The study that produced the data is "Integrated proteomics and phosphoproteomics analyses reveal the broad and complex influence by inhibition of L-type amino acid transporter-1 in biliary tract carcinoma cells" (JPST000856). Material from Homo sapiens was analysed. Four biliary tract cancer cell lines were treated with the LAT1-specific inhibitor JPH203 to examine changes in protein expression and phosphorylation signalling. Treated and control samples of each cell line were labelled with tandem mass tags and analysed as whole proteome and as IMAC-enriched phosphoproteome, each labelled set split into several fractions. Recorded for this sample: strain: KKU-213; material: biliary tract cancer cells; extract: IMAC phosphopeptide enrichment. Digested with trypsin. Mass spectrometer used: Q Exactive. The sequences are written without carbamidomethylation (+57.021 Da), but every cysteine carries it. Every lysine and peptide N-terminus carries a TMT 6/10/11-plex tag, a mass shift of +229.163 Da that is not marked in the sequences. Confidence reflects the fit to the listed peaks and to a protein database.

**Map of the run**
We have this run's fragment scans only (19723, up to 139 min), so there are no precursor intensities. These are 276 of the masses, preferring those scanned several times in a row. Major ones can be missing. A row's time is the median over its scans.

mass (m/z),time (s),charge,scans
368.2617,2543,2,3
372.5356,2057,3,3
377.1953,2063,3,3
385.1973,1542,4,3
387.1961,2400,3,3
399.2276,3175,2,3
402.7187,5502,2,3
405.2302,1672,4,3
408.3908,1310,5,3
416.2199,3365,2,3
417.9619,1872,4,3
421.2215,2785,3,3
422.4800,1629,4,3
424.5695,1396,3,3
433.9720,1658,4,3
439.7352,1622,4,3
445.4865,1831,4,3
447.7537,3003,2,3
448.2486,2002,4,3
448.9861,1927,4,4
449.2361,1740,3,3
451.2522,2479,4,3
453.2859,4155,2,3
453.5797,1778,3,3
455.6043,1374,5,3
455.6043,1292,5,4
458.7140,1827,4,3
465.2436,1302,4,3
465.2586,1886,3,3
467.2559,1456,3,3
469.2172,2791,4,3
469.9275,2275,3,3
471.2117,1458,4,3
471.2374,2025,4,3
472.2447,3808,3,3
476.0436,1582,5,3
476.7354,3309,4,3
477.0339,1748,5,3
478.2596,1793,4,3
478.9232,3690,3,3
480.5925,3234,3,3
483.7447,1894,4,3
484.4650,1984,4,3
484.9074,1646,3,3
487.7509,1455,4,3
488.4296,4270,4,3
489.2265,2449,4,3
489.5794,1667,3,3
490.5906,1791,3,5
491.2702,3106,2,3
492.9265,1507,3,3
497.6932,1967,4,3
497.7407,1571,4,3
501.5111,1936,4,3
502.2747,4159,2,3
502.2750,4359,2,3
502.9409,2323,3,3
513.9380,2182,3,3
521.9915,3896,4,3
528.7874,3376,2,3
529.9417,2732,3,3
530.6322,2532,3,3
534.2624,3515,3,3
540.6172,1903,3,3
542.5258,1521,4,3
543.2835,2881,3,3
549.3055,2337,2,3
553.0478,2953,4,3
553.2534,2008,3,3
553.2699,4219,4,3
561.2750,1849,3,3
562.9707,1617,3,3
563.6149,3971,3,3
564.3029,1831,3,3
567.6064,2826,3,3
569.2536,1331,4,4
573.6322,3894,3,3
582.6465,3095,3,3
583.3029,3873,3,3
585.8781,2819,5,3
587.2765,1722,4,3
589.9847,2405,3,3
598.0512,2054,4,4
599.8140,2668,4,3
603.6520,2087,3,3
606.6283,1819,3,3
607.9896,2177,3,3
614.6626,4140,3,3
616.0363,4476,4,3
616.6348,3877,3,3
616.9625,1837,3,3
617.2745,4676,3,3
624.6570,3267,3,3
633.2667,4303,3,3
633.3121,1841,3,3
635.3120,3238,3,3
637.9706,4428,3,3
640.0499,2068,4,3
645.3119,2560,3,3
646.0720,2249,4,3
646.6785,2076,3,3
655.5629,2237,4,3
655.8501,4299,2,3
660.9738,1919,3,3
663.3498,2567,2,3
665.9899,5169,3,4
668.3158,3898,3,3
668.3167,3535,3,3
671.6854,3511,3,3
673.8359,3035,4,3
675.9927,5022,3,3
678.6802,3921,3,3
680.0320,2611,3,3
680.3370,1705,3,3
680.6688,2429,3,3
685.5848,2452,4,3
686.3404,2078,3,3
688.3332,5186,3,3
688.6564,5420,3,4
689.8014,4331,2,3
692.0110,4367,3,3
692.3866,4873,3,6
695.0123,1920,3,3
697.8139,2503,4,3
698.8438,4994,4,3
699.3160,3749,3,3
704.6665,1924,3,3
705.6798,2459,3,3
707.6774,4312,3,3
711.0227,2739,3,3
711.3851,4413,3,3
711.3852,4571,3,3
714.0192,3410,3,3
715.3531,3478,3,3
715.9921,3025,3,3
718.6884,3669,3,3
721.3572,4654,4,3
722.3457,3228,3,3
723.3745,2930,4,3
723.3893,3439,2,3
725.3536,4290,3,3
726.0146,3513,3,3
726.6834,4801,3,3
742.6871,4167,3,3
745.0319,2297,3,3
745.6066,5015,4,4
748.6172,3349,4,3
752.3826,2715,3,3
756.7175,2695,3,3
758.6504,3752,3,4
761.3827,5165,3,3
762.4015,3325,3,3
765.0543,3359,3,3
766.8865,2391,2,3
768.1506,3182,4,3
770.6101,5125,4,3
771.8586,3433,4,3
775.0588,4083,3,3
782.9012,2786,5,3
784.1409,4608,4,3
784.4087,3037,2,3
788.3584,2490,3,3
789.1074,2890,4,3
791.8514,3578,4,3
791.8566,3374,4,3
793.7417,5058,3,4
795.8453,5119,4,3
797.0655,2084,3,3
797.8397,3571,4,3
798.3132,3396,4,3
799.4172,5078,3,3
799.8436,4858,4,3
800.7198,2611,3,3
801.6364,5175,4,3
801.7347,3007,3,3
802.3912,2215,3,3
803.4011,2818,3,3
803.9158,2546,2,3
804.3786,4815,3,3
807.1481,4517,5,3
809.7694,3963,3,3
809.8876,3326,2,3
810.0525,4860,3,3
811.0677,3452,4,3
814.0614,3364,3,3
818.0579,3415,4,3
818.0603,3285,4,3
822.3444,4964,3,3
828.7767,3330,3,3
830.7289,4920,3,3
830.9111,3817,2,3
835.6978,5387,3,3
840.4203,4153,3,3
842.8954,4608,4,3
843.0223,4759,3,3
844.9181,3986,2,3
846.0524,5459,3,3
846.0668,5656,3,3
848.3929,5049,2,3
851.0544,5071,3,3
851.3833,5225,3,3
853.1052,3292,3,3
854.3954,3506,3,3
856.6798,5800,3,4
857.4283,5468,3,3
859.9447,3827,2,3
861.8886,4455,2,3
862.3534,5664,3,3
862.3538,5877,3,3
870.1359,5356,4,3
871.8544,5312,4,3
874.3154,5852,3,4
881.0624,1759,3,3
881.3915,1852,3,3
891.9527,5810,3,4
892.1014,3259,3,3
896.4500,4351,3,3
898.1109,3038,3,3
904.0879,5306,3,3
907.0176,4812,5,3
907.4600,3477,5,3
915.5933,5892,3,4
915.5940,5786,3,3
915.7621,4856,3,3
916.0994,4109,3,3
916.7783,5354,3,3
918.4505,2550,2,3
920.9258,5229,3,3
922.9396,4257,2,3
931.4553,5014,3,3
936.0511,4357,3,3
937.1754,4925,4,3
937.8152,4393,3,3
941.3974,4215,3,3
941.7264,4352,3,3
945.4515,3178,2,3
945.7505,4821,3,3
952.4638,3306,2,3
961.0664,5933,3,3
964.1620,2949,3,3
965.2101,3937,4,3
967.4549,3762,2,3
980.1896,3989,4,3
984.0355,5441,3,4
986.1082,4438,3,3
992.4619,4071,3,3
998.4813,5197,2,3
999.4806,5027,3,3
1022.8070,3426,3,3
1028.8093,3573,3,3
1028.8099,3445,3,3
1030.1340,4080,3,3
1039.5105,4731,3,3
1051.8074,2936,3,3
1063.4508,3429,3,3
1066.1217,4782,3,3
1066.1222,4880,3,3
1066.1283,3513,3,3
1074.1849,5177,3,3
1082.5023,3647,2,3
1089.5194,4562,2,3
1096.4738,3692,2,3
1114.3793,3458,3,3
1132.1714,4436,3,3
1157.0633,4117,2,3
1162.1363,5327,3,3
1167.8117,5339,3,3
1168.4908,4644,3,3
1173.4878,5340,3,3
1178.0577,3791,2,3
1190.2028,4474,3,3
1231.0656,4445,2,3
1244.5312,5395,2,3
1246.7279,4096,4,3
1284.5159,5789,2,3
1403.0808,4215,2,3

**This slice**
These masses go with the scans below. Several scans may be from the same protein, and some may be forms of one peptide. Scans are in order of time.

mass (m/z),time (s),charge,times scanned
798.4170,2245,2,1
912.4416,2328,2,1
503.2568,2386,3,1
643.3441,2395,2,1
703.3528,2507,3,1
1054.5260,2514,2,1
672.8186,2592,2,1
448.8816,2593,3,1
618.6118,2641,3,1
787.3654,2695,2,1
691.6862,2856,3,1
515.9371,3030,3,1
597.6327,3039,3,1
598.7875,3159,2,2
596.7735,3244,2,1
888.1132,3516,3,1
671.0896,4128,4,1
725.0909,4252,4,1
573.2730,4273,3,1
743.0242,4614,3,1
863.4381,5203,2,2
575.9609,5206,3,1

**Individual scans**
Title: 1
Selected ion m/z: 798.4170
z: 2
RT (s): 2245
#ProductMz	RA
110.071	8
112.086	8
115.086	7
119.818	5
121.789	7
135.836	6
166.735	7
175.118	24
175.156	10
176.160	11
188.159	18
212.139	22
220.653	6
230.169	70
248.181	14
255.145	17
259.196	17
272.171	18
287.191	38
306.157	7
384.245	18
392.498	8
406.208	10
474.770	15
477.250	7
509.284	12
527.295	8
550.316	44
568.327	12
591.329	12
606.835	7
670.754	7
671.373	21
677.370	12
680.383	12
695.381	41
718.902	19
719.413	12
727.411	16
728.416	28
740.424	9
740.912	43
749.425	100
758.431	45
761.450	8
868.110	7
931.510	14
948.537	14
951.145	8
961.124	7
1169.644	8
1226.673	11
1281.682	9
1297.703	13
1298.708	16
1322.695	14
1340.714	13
Sequence: GPPS(ph)PRPAGPTPR
Posterior probability: 99%
Fragment assignments: 112.086 imm R-NH3; 175.118 y1; 230.169 cleaved tag; 255.145 y2-NH3; 259.196 a1; 272.171 y2; 287.191 b1; 384.245 b2; 474.770 y9^2+; 509.284 y5-H2O; 527.295 y5; 550.316 b4-H3PO4; 677.370 y7-H2O; 695.381 y7; 749.425 p-H3PO4^2+; 931.510 y9-NH3; 948.537 y9; 1226.673 b11-H3PO4

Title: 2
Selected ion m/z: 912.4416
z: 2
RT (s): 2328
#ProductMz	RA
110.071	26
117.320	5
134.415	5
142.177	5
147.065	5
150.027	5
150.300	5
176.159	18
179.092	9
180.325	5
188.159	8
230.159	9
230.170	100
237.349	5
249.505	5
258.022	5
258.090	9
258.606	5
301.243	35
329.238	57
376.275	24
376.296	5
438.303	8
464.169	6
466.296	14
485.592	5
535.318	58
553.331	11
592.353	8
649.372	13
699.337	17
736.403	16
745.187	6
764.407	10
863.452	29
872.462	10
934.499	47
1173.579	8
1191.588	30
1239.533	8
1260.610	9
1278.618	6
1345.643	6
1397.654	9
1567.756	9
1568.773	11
Sequence: VHS(ph)PCPTSGSEK
Posterior probability: 99%
Fragment assignments: 110.071 imm H; 230.170 cleaved tag; 258.090 internal PC; 301.243 a1; 329.238 b1; 376.275 y1; 438.303 a2; 466.296 b2; 535.318 b3-H3PO4; 592.353 y3; 649.372 y4; 699.337 y11-H3PO4^2+; 736.403 y5; 863.452 p-H3PO4^2+; 934.499 y7; 1173.579 y9-H2O; 1191.588 y9; 1260.610 y10-H3PO4; 1397.654 y11-H3PO4

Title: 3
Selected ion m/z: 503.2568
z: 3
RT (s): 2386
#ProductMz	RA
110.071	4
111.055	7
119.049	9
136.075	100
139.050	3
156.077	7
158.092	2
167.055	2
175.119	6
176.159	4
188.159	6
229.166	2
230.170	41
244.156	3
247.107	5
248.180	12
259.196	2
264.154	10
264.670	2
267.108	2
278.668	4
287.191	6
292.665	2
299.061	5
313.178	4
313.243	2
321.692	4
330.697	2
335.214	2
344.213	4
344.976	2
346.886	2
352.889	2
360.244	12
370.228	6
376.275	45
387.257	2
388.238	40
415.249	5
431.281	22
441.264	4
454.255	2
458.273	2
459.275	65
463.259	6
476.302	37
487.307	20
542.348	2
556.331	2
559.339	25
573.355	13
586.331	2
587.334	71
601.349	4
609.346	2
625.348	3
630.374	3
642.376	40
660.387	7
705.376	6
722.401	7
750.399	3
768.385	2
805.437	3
Sequence: GTAQYSS(ph)QK
Posterior probability: 75%
Alternatives: GTAQYS(ph)SQK (25%)
Fragment assignments for the first candidate: 136.075 imm Y; 230.170 cleaved tag; 244.156 y2-NH3^2+; 259.196 a1; 287.191 b1; 330.697 y4-H3PO4^2+; 360.244 a2; 370.228 b2-H2O; 376.275 y1; 388.238 b2; 431.281 a3; 441.264 b3-H2O; 459.275 b3; 487.307 y2-NH3; 559.339 a4; 573.355 y3-H3PO4; 587.334 b4; 660.387 y4-H3PO4; 722.401 a5; 750.399 b5

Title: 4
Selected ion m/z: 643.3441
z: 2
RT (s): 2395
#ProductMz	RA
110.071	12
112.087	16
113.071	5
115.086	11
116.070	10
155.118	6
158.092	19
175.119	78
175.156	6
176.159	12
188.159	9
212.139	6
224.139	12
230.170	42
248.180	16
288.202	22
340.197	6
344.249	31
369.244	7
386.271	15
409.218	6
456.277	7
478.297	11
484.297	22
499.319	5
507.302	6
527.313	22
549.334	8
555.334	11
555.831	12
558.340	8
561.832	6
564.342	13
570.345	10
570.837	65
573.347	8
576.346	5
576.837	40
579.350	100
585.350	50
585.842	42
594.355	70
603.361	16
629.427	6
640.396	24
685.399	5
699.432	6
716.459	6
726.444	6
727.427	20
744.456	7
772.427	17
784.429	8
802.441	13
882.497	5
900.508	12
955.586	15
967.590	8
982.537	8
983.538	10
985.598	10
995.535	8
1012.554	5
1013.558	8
Sequence: RSALSSS(ph)LR
Posterior probability: 70%
Alternatives: RSALSS(ph)SLR (25%)
Fragment assignments for the first candidate: 112.087 imm R-NH3; 158.092 y1-NH3; 175.119 y1; 230.170 cleaved tag; 288.202 y2; 386.271 b1; 456.277 b2-NH3; 507.302 b8-H3PO4^2+; 527.313 b3-NH3; 594.355 p-H3PO4^2+; 640.396 b4-NH3; 716.459 a5; 726.444 b5-H2O; 727.427 b5-NH3; 744.456 b5; 802.441 y8-H3PO4; 900.508 b7-H3PO4

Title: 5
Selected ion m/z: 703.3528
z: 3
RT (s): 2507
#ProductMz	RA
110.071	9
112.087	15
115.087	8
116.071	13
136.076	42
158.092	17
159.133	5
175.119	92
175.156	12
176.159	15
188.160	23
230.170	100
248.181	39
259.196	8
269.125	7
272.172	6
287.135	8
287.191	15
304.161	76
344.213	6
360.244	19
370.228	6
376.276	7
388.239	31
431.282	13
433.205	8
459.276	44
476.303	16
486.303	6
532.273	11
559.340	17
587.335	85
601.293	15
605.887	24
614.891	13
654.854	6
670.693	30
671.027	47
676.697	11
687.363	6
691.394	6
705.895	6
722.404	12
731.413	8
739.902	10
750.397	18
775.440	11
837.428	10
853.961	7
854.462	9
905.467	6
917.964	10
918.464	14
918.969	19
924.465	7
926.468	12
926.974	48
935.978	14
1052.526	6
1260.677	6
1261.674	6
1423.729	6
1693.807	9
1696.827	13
Sequence: GTAQYSSQKS(ph)VEER
Posterior probability: 99%
Fragment assignments: 112.087 imm R-NH3; 136.076 imm Y; 158.092 y1-NH3; 175.119 y1; 230.170 cleaved tag; 259.196 a1; 287.135 y2-NH3; 287.191 b1; 304.161 y2; 360.244 a2; 370.228 b2-H2O; 388.239 b2; 431.282 a3; 433.205 y3; 459.276 b3; 532.273 y4; 559.340 a4; 587.335 b4; 601.293 y5-H3PO4; 670.693 p-H3PO4^3+; 671.027 p-H3PO4^3+ isotope; 722.404 a5; 739.902 b10-H3PO4^2+; 750.397 b5; 837.428 b6; 853.961 b12-H3PO4^2+; 854.462 b12-H3PO4^2+ isotope; 924.465 b7; 1052.526 b8; 1260.677 y9-H3PO4; 1261.674 y9-H3PO4 isotope; 1423.729 y10-H3PO4

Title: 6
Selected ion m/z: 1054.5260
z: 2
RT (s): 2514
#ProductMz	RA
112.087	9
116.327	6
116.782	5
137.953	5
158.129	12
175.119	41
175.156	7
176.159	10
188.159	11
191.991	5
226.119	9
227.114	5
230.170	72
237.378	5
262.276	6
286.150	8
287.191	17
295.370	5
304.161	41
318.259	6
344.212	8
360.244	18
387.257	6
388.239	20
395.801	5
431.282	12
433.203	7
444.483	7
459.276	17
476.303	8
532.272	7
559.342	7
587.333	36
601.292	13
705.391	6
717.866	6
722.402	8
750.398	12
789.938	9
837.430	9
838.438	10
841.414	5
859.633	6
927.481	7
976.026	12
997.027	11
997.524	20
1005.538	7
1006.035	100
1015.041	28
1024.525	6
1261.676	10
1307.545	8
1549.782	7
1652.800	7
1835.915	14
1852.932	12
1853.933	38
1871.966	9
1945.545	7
Same neutral mass as scan 5, in a different charge state and at about the same time. The peaks in common include that scan's b3, b4, b5, b6, y1, y2, y3 and y4.
Sequence: GTAQYSSQKS(ph)VEER
Posterior probability: 90%
Alternatives: GTAQYSS(ph)QKSVEER (5%)
Fragment assignments for the first candidate: 112.087 imm R-NH3; 175.119 y1; 230.170 cleaved tag; 286.150 y2-H2O; 287.191 b1; 304.161 y2; 360.244 a2; 388.239 b2; 431.282 a3; 433.203 y3; 459.276 b3; 532.272 y4; 559.342 a4; 587.333 b4; 601.292 y5-H3PO4; 705.391 b9^2+; 722.402 a5; 750.398 b5; 837.430 b6; 1005.538 p-H3PO4^2+

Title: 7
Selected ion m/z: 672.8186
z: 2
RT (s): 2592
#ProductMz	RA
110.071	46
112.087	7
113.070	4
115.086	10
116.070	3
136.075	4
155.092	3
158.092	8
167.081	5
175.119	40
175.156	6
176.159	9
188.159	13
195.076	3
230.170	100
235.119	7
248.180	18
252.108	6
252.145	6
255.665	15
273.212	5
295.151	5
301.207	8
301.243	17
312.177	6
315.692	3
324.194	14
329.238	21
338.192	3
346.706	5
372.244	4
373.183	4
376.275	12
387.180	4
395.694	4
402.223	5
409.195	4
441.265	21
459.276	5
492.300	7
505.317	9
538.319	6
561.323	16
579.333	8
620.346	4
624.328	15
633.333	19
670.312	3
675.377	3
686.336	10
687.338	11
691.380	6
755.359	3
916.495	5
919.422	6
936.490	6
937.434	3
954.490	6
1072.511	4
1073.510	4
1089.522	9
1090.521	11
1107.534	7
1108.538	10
Sequence: VYS(ph)PYNHR
Posterior probability: 85%
Alternatives: VYSPY(ph)NHR (10%)
Fragment assignments for the first candidate: 110.071 imm H; 112.087 imm R-NH3; 136.075 imm Y; 158.092 y1-NH3; 175.119 y1; 230.170 cleaved tag; 301.243 a1; 312.177 y2; 329.238 b1; 409.195 y3-NH3; 492.300 b2; 561.323 b3-H3PO4; 686.336 y5; 755.359 y6-H3PO4; 919.422 b5

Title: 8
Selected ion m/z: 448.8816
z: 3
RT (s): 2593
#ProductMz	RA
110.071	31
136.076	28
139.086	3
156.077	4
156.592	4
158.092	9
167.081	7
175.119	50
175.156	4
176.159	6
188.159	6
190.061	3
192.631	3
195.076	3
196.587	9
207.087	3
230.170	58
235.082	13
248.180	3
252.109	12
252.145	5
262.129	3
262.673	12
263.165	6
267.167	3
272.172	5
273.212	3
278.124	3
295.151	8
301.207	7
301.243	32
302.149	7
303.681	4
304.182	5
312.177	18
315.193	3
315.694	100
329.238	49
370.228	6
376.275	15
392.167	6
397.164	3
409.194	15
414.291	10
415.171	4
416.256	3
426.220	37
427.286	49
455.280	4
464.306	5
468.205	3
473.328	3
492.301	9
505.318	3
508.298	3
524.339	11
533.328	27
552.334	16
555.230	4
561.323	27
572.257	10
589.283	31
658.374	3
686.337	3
The same neutral mass as scan 7, in a different charge state and at about the same time. The peaks in common include scan 7's b1, b2, y1, y2 and y5.
Sequence: VYS(ph)PYNHR
Posterior probability: 99%
Fragment assignments: 110.071 imm H; 136.076 imm Y; 156.592 y2^2+; 158.092 y1-NH3; 175.119 y1; 230.170 cleaved tag; 252.109 internal NH; 301.243 a1; 312.177 y2; 329.238 b1; 409.194 y3-NH3; 415.171 internal YNH; 426.220 y3; 464.306 a2; 492.301 b2; 561.323 b3-H3PO4; 572.257 y4-NH3; 589.283 y4; 658.374 b4-H3PO4; 686.337 y5

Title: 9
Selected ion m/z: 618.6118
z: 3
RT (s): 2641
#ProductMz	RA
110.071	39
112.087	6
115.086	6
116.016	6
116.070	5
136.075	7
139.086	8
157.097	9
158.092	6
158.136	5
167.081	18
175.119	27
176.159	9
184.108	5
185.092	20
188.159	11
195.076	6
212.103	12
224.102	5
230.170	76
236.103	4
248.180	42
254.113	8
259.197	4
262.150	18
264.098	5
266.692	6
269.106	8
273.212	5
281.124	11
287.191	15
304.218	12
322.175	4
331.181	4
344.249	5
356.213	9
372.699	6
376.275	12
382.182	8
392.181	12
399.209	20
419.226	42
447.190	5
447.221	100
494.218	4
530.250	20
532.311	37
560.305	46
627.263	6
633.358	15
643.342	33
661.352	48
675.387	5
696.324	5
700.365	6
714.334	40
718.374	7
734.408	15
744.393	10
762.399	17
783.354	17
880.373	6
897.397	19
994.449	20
Sequence: GCLTTPNS(ph)PSMHSR
Posterior probability: 99%
Fragment assignments: 110.071 imm H; 112.087 imm R-NH3; 157.097 internal PS-CO; 158.092 y1-NH3; 167.081 internal PS-H2O; 175.119 y1; 184.108 internal PN-CO; 185.092 internal PS; 212.103 internal PN; 230.170 cleaved tag; 259.197 a1; 262.150 y2; 269.106 internal MH; 287.191 b1; 382.182 y3-NH3; 392.181 y7-H3PO4^2+; 399.209 y3; 419.226 a2; 447.221 b2; 530.250 y4; 532.311 a3; 560.305 b3; 633.358 a4; 643.342 b4-H2O; 661.352 b4; 696.324 y6-H2O; 714.334 y6; 734.408 a5; 744.393 b5-H2O; 762.399 b5; 783.354 y7-H3PO4; 897.397 y8-H3PO4; 994.449 y9-H3PO4

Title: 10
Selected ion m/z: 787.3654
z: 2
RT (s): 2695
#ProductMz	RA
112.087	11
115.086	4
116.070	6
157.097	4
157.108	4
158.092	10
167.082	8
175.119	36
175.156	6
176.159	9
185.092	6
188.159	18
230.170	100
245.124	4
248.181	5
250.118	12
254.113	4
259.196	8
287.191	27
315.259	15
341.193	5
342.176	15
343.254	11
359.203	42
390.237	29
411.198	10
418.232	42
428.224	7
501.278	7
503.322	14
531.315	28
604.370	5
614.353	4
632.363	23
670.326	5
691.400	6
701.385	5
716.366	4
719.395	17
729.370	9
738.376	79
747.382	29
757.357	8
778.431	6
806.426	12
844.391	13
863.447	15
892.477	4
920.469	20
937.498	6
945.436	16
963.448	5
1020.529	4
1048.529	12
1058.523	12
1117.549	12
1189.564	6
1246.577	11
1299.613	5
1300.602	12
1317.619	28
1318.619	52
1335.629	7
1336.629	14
Sequence: GMLTSSGGQS(ph)PSR
Posterior probability: 99%
Fragment assignments: 112.087 imm R-NH3; 157.097 internal PS-CO; 157.108 y1-H2O; 158.092 y1-NH3; 167.082 internal PS-H2O; 175.119 y1; 185.092 internal PS; 230.170 cleaved tag; 245.124 y2-NH3; 259.196 a1; 287.191 b1; 341.193 y3-H2O; 342.176 y3-NH3; 359.203 y3; 390.237 a2; 418.232 b2; 428.224 y4-H3PO4; 503.322 a3; 531.315 b3; 604.370 a4; 614.353 b4-H2O; 632.363 b4; 670.326 y7-H3PO4; 691.400 a5; 701.385 b5-H2O; 719.395 b5; 738.376 p-H3PO4^2+; 757.357 y8-H3PO4; 778.431 a6; 806.426 b6; 844.391 y9-H3PO4; 863.447 b7; 892.477 a8; 920.469 b8; 945.436 y10-H3PO4; 1020.529 a9; 1048.529 b9; 1058.523 y11-H3PO4; 1117.549 b10-H3PO4; 1189.564 y12-H3PO4

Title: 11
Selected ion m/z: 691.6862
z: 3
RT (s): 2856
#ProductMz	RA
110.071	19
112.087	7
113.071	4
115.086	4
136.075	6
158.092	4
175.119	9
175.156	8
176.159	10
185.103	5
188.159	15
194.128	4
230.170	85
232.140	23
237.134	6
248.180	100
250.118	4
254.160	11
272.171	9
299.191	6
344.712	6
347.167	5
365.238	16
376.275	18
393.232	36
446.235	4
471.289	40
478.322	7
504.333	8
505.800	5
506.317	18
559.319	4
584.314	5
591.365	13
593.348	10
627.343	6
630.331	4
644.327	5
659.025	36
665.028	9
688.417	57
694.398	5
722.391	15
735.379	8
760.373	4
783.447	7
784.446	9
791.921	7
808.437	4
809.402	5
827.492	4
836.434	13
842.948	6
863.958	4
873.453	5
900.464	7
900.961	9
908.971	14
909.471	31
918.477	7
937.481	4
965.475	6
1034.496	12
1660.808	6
Sequence: YISENES(ph)PRPSQK
Posterior probability: 99%
Fragment assignments: 112.087 imm R-NH3; 136.075 imm Y; 230.170 cleaved tag; 254.160 internal PR; 344.712 y4^2+; 365.238 a1; 376.275 y1; 393.232 b1; 471.289 y6^2+; 478.322 a2; 504.333 y2; 505.800 y7-H3PO4^2+; 506.317 b2; 591.365 y3; 593.348 b3; 627.343 y9-H3PO4^2+; 644.327 b9-H3PO4^2+; 659.025 p-H3PO4^3+; 688.417 y4; 694.398 a4; 722.391 b4; 735.379 y11-H3PO4^2+; 791.921 y12-H3PO4^2+; 808.437 a5; 827.492 y5-NH3; 836.434 b5; 937.481 a6; 965.475 b6; 1034.496 b7-H3PO4

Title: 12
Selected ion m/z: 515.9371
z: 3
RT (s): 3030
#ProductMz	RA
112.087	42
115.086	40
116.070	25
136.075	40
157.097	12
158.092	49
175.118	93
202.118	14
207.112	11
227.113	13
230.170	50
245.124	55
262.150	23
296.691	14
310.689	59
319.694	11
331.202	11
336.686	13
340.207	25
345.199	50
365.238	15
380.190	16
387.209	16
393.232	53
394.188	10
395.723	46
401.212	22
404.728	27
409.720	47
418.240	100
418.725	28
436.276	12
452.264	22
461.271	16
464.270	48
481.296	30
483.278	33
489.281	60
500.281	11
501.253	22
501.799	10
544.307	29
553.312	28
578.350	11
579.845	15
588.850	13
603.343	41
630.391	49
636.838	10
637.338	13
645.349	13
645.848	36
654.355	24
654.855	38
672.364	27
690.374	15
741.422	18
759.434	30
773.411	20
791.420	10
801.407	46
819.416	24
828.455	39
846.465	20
Sequence: YARS(ph)EIVGVSR
Posterior probability: 99%
Fragment assignments: 112.087 imm R-NH3; 136.075 imm Y; 157.097 internal VG; 158.092 y1-NH3; 175.118 y1; 230.170 cleaved tag; 245.124 y2-NH3; 262.150 y2; 310.689 b3^2+; 345.199 b4-H3PO4^2+; 365.238 a1; 393.232 b1; 394.188 b4^2+; 401.212 y4-NH3; 409.720 b5-H3PO4^2+; 418.240 y4; 436.276 a2; 464.270 b2; 483.278 p-H3PO4^3+; 500.281 y5-NH3; 544.307 b8-H3PO4^2+; 603.343 b3-NH3; 630.391 y6; 741.422 y7-H2O; 759.434 y7; 828.455 y8-H3PO4

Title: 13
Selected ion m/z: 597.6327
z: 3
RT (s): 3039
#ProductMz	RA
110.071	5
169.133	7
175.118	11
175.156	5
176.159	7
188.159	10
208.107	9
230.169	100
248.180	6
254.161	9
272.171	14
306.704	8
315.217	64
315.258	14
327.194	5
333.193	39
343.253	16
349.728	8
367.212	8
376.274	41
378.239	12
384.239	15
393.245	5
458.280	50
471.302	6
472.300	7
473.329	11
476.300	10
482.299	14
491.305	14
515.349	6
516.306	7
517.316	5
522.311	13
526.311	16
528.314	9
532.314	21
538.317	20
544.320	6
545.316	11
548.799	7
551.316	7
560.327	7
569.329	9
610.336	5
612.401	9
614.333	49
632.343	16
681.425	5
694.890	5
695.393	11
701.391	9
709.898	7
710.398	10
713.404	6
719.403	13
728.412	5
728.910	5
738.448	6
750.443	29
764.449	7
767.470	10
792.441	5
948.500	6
Sequence: LDSS(ph)PVSS(ph)PRK
Posterior probability: 90%
Fragment assignments: 230.169 cleaved tag; 306.704 y3-NH3^2+; 315.217 y3^2+; 315.258 a1; 343.253 b1; 349.728 y4-H3PO4^2+; 376.274 y1; 393.245 y5-H3PO4^2+; 458.280 b2; 491.305 y7-H3PO4^2+; 515.349 y2-NH3; 517.316 a3; 545.316 b3; 612.401 y3-NH3; 614.333 b4-H3PO4

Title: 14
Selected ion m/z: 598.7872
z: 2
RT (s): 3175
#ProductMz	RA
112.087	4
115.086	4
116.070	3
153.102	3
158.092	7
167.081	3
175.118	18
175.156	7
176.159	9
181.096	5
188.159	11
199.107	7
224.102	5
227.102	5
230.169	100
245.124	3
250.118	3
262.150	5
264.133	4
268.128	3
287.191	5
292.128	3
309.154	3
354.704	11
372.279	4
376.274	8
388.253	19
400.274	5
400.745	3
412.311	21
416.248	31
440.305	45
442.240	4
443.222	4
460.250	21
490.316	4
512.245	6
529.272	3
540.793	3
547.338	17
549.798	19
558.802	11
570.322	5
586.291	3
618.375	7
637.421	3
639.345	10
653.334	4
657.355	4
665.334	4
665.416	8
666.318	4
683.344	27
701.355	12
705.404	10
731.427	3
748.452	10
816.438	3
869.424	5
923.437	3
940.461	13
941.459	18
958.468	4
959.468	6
Sequence: WPGS(ph)PTSR
Posterior probability: 98%
Fragment assignments: 112.087 imm R-NH3; 158.092 y1-NH3; 175.118 y1; 230.169 cleaved tag; 245.124 y2-NH3; 262.150 y2; 388.253 a1; 416.248 b1; 442.240 y4-H2O; 443.222 y4-NH3; 460.250 y4; 529.272 y5-H3PO4; 549.798 p-H3PO4^2+; 570.322 b3; 586.291 y6-H3PO4; 639.345 b4-H3PO4; 683.344 y7-H3PO4

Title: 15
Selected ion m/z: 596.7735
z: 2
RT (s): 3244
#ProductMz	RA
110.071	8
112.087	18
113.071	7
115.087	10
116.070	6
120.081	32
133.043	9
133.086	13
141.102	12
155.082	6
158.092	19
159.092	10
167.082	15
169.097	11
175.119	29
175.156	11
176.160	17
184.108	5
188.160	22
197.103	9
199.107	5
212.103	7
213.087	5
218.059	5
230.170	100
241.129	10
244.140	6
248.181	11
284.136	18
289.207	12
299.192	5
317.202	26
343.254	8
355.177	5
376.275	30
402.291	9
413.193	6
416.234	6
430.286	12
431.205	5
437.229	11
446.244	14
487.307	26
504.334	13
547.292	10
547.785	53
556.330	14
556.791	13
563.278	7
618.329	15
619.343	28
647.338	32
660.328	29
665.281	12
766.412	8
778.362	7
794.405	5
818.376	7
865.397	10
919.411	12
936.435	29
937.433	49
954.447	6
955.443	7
Sequence: SIGCFGS(ph)R
Posterior probability: 99%
Fragment assignments: 112.087 imm R-NH3; 120.081 imm F; 133.043 imm C(cam); 158.092 y1-NH3; 175.119 y1; 230.170 cleaved tag; 244.140 y2-H3PO4; 289.207 a1; 317.202 b1; 402.291 a2; 430.286 b2; 487.307 b3; 547.785 p-H3PO4^2+; 619.343 a4; 647.338 b4; 665.281 y6-H3PO4; 766.412 a5; 778.362 y7-H3PO4; 794.405 b5

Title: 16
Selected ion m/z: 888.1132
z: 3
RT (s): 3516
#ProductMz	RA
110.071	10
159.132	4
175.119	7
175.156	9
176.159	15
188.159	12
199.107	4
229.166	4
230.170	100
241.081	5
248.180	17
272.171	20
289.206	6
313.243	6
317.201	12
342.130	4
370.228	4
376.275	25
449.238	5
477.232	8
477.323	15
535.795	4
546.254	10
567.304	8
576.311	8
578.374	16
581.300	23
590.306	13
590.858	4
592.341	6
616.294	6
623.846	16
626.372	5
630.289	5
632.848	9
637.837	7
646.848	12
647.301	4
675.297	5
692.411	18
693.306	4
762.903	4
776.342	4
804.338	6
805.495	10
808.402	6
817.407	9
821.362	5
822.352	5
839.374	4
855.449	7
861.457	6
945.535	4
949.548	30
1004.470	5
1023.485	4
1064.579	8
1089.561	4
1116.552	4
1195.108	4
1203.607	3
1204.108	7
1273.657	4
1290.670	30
Sequence: SCS(ph)EEKIPEDGSLNTTK
Posterior probability: 99%
Fragment assignments: 230.170 cleaved tag; 289.206 a1; 317.201 b1; 342.130 internal PED; 376.275 y1; 449.238 a2; 477.232 b2; 477.323 y2; 546.254 b3-H3PO4; 578.374 y3; 581.300 b6-H3PO4^2+; 630.289 b6^2+; 637.837 b7-H3PO4^2+; 675.297 b4-H3PO4; 692.411 y4; 804.338 b5-H3PO4; 805.495 y5; 808.402 b10-H3PO4^2+; 855.449 p-H3PO4^3+; 945.535 y13^2+; 949.548 y7; 1064.579 y8; 1290.670 y10

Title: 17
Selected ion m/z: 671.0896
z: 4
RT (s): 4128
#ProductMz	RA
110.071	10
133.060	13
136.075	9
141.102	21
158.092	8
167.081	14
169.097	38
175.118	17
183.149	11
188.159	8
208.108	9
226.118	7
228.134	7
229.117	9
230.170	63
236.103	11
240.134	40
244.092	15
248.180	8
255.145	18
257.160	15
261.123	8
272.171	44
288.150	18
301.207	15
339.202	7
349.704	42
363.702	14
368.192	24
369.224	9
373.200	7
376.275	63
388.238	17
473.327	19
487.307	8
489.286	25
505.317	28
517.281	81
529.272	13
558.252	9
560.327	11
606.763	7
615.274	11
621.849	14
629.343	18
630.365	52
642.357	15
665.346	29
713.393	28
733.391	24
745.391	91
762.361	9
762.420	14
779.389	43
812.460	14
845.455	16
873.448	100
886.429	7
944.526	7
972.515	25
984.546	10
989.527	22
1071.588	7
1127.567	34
Sequence: ASEIDQVVPAAQSS(ph)PINCEK
Posterior probability: 75%
Alternatives: ASEIDQVVPAAQS(ph)SPINCEK (20%)
Fragment assignments for the first candidate: 141.102 internal PA-CO; 169.097 internal PA; 228.134 internal QV; 229.117 internal ID; 230.170 cleaved tag; 240.134 internal PAA; 244.092 internal DQ; 301.207 b1; 339.202 internal VPAA; 368.192 internal PAAQ; 376.275 y1; 388.238 b2; 487.307 y2-H2O; 489.286 a3; 505.317 y2; 517.281 b3; 630.365 b4; 665.346 y3; 745.391 b5; 762.361 y4-NH3; 779.389 y4; 845.455 a6; 873.448 b6; 944.526 a7; 972.515 b7; 989.527 y6; 1071.588 b8

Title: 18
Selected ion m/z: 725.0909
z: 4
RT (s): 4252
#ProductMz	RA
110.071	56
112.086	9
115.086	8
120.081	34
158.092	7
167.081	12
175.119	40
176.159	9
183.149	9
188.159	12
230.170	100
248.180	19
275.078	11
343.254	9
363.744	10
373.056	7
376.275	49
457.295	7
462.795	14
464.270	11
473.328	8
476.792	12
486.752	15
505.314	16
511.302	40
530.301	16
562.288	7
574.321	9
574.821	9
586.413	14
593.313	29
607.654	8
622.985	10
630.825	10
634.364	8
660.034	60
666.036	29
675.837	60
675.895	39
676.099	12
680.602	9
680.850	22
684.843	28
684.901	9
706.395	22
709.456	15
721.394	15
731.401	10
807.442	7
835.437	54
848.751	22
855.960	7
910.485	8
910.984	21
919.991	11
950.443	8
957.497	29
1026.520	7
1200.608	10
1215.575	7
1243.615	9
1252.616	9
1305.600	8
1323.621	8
Sequence: FSELEHLDRLS(ph)GRS(ph)CSEEK
Posterior probability: 90%
Alternatives: FSELEHLDRLS(ph)GRSCS(ph)EEK (10%)
Fragment assignments for the first candidate: 110.071 imm H; 112.086 imm R-NH3; 120.081 imm F; 230.170 cleaved tag; 376.275 y1; 464.270 b2; 486.752 b6^2+; 505.314 y2; 593.313 b3; 634.364 y3; 706.395 b4; 721.394 y4; 807.442 a5; 835.437 b5; 950.443 y6-H3PO4; 1200.608 b8

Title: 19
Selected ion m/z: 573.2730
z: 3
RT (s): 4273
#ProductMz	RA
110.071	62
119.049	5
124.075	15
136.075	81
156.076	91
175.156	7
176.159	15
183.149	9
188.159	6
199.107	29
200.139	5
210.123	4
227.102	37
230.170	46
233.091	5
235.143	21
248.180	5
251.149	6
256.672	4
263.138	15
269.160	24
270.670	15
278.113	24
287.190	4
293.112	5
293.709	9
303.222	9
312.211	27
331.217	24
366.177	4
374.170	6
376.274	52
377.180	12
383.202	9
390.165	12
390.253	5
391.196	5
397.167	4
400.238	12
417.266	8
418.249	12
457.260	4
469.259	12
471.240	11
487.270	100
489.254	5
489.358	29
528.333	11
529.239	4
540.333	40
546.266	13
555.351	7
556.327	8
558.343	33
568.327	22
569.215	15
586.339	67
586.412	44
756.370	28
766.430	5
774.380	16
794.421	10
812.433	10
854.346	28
Sequence: TSS(ph)VPEYVYNLH
Posterior probability: 90%
Fragment assignments: 110.071 imm H; 136.075 imm Y; 156.076 y1; 199.107 internal PE-CO; 227.102 internal PE; 230.170 cleaved tag; 235.143 internal YV-CO; 251.149 y2-H2O; 263.138 internal YV; 269.160 y2; 278.113 internal YN; 293.112 internal EY; 303.222 a1; 331.217 b1; 366.177 y3-NH3; 377.180 internal VYN; 383.202 y3; 390.165 internal PEY; 390.253 a2; 391.196 internal YNL; 400.238 b2-H2O; 418.249 b2; 487.270 b3-H3PO4; 529.239 y4-NH3; 546.266 y4; 586.339 b4-H3PO4; 812.433 b6-H3PO4

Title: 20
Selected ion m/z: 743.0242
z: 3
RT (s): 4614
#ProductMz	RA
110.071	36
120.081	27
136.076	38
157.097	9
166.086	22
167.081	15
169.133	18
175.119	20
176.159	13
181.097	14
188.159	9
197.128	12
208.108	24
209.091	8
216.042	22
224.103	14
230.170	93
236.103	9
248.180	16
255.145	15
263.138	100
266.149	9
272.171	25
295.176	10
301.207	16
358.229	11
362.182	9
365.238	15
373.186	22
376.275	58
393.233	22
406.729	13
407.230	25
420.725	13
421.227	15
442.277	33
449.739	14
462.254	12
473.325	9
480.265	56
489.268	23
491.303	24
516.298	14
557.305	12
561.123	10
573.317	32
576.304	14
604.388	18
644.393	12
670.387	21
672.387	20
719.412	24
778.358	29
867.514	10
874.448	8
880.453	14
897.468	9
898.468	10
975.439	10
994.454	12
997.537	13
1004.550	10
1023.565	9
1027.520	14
Sequence: AAGSGVSDY(ph)DYLDLDK
Posterior probability: 50%
Alternatives: AAGSGVSDYDY(ph)LDLDK (45%)
Fragment assignments for the first candidate: 136.076 imm Y; 216.042 imm Y(ph); 230.170 cleaved tag; 301.207 b1; 376.275 y1; 491.303 y2; 516.298 b4; 573.317 b5; 604.388 y3; 644.393 a6; 672.387 b6; 719.412 y4; 874.448 b8

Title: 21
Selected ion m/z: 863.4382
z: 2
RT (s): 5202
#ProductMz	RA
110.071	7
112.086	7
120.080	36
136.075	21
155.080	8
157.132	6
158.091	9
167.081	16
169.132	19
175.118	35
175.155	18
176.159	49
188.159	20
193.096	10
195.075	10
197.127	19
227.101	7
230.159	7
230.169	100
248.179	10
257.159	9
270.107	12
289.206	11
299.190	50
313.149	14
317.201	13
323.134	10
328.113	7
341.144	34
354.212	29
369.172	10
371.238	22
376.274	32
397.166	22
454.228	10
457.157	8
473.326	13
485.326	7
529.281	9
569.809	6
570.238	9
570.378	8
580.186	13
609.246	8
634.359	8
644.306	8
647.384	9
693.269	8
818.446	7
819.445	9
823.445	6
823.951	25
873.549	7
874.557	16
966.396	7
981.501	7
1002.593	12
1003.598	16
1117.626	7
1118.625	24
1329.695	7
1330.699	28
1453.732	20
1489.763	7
Sequence: S(ph)PDDELLYLPVR
Posterior probability: 99%
Fragment assignments: 112.086 imm R-NH3; 136.075 imm Y; 158.091 y1-NH3; 175.118 y1; 230.169 cleaved tag; 257.159 y2-NH3; 328.113 internal PDD; 354.212 y3-NH3; 369.172 a1; 371.238 y3; 397.166 b1; 457.157 internal PDDE; 570.238 internal PDDEL; 609.246 b3; 647.384 y5; 873.549 y7; 966.396 b6; 981.501 b7-H3PO4; 1002.593 y8; 1117.626 y9; 1329.695 y11

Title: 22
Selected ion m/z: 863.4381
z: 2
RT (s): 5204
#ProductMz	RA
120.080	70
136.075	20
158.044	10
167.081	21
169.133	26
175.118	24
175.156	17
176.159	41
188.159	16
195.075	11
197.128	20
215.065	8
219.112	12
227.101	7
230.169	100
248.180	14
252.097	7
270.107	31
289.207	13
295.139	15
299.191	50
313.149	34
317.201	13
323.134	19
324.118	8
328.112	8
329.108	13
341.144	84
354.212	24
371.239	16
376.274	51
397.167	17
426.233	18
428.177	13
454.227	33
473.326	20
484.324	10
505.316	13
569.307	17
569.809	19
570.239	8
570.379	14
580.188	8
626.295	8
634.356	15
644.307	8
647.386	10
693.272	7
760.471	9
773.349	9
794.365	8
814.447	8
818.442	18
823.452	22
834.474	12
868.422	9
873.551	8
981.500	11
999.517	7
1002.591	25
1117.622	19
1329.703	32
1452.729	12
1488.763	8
Same precursor as scan 21 and at about the same time. Shared peaks include that scan's b1, y1, y3, y5, y7, y8, y9 and y11.
Sequence: S(ph)PDDELLYLPVR
Posterior probability: 99%
Fragment assignments: 136.075 imm Y; 175.118 y1; 230.169 cleaved tag; 354.212 y3-NH3; 371.239 y3; 397.167 b1; 484.324 y4; 626.295 b4-H3PO4; 647.386 y5; 760.471 y6; 814.447 p-H3PO4^2+; 868.422 b6-H3PO4; 873.551 y7; 981.500 b7-H3PO4; 1002.591 y8; 1117.622 y9; 1329.703 y11

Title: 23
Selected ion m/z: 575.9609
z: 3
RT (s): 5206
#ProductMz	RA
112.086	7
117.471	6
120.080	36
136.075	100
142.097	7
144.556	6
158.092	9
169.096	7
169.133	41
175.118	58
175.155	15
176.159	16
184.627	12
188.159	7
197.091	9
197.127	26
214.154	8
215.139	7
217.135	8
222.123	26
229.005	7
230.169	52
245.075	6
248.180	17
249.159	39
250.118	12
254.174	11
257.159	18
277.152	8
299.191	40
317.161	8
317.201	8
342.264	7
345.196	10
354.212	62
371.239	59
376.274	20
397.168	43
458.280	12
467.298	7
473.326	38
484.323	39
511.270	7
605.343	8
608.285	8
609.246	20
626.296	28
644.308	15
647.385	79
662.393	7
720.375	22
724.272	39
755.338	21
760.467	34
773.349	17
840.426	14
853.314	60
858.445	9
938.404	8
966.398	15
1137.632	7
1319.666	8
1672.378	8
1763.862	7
The same neutral mass as scan 22, in a different charge state and at about the same time. Shared peaks include scan 22's b1, y1, y3, y4, y5 and y6.
Sequence: S(ph)PDDELLYLPVR
Posterior probability: 99%
Fragment assignments: 112.086 imm R-NH3; 136.075 imm Y; 158.092 y1-NH3; 169.133 internal PV-CO; 175.118 y1; 197.127 internal PV; 230.169 cleaved tag; 245.075 internal DE; 249.159 internal LY-CO; 257.159 y2-NH3; 277.152 internal LY; 354.212 y3-NH3; 371.239 y3; 397.168 b1; 467.298 y4-NH3; 484.323 y4; 511.270 b3-H3PO4; 609.246 b3; 626.296 b4-H3PO4; 647.385 y5; 724.272 b4; 755.338 b5-H3PO4; 760.467 y6; 853.314 b5; 938.404 a6; 966.398 b6

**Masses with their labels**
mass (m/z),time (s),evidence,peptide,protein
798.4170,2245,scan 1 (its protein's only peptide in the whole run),GPPS(ph)PRPAGPTPR,KCTD2 (rests on one peptide)
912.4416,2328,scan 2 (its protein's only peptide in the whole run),VHS(ph)PCPTSGSEK,RNPC3 (rests on one peptide)
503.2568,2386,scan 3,GTAQYSS(ph)QK (site uncertain),PKP2
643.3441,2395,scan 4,RSALSSS(ph)LR (site uncertain),IQSEC1 (or a close relative)
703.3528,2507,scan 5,GTAQYSSQKS(ph)VEER,PKP2
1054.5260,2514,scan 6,GTAQYSSQKS(ph)VEER (site uncertain),PKP2
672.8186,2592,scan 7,VYS(ph)PYNHR (site uncertain),TOPORS
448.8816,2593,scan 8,VYS(ph)PYNHR,TOPORS
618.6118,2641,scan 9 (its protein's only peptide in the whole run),GCLTTPNS(ph)PSMHSR,COBL (rests on one peptide)
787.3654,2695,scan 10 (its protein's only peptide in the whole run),GMLTSSGGQS(ph)PSR,HOXA3 (rests on one peptide)
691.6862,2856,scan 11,YISENES(ph)PRPSQK,USP1
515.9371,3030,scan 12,YARS(ph)EIVGVSR,PKP2
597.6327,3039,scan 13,LDSS(ph)PVSS(ph)PRK,ZFC3H1
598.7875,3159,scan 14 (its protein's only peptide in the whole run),WPGS(ph)PTSR,FOXO3 (rests on one peptide)
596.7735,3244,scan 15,SIGCFGS(ph)R,PKP2
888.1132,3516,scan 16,SCS(ph)EEKIPEDGSLNTTK,TGFBR2
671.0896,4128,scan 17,ASEIDQVVPAAQSS(ph)PINCEK (site uncertain),USP1
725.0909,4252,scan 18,FSELEHLDRLS(ph)GRS(ph)CSEEK (site uncertain),TGFBR2
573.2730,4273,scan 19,TSS(ph)VPEYVYNLH,PKP2
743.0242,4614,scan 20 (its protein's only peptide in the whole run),AAGSGVSDY(ph)DYLDLDK (site uncertain),TRIM9 (rests on one peptide)
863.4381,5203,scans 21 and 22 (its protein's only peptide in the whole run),S(ph)PDDELLYLPVR,TP63 (rests on one peptide)
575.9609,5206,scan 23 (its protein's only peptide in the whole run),S(ph)PDDELLYLPVR,TP63 (rests on one peptide)

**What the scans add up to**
- Scans 3, 5, 6, 12, 15 and 19: 5 peptides of Plakophilin-2 (PKP2, Q99959). These scans cover residues 80-91, 126-139, 194-204 and 644-651 of its 881 residues.
- Scans 11 and 17: 2 peptides of Ubiquitin carboxyl-terminal hydrolase 1 (USP1, O94782). These scans cover residues 54-73 and 321-333 of its 785 residues.
- Scans 16 and 18: 2 peptides of TGF-beta receptor type-2 (TGFBR2, P37173). These scans cover residues 538-567 of its 567 residues.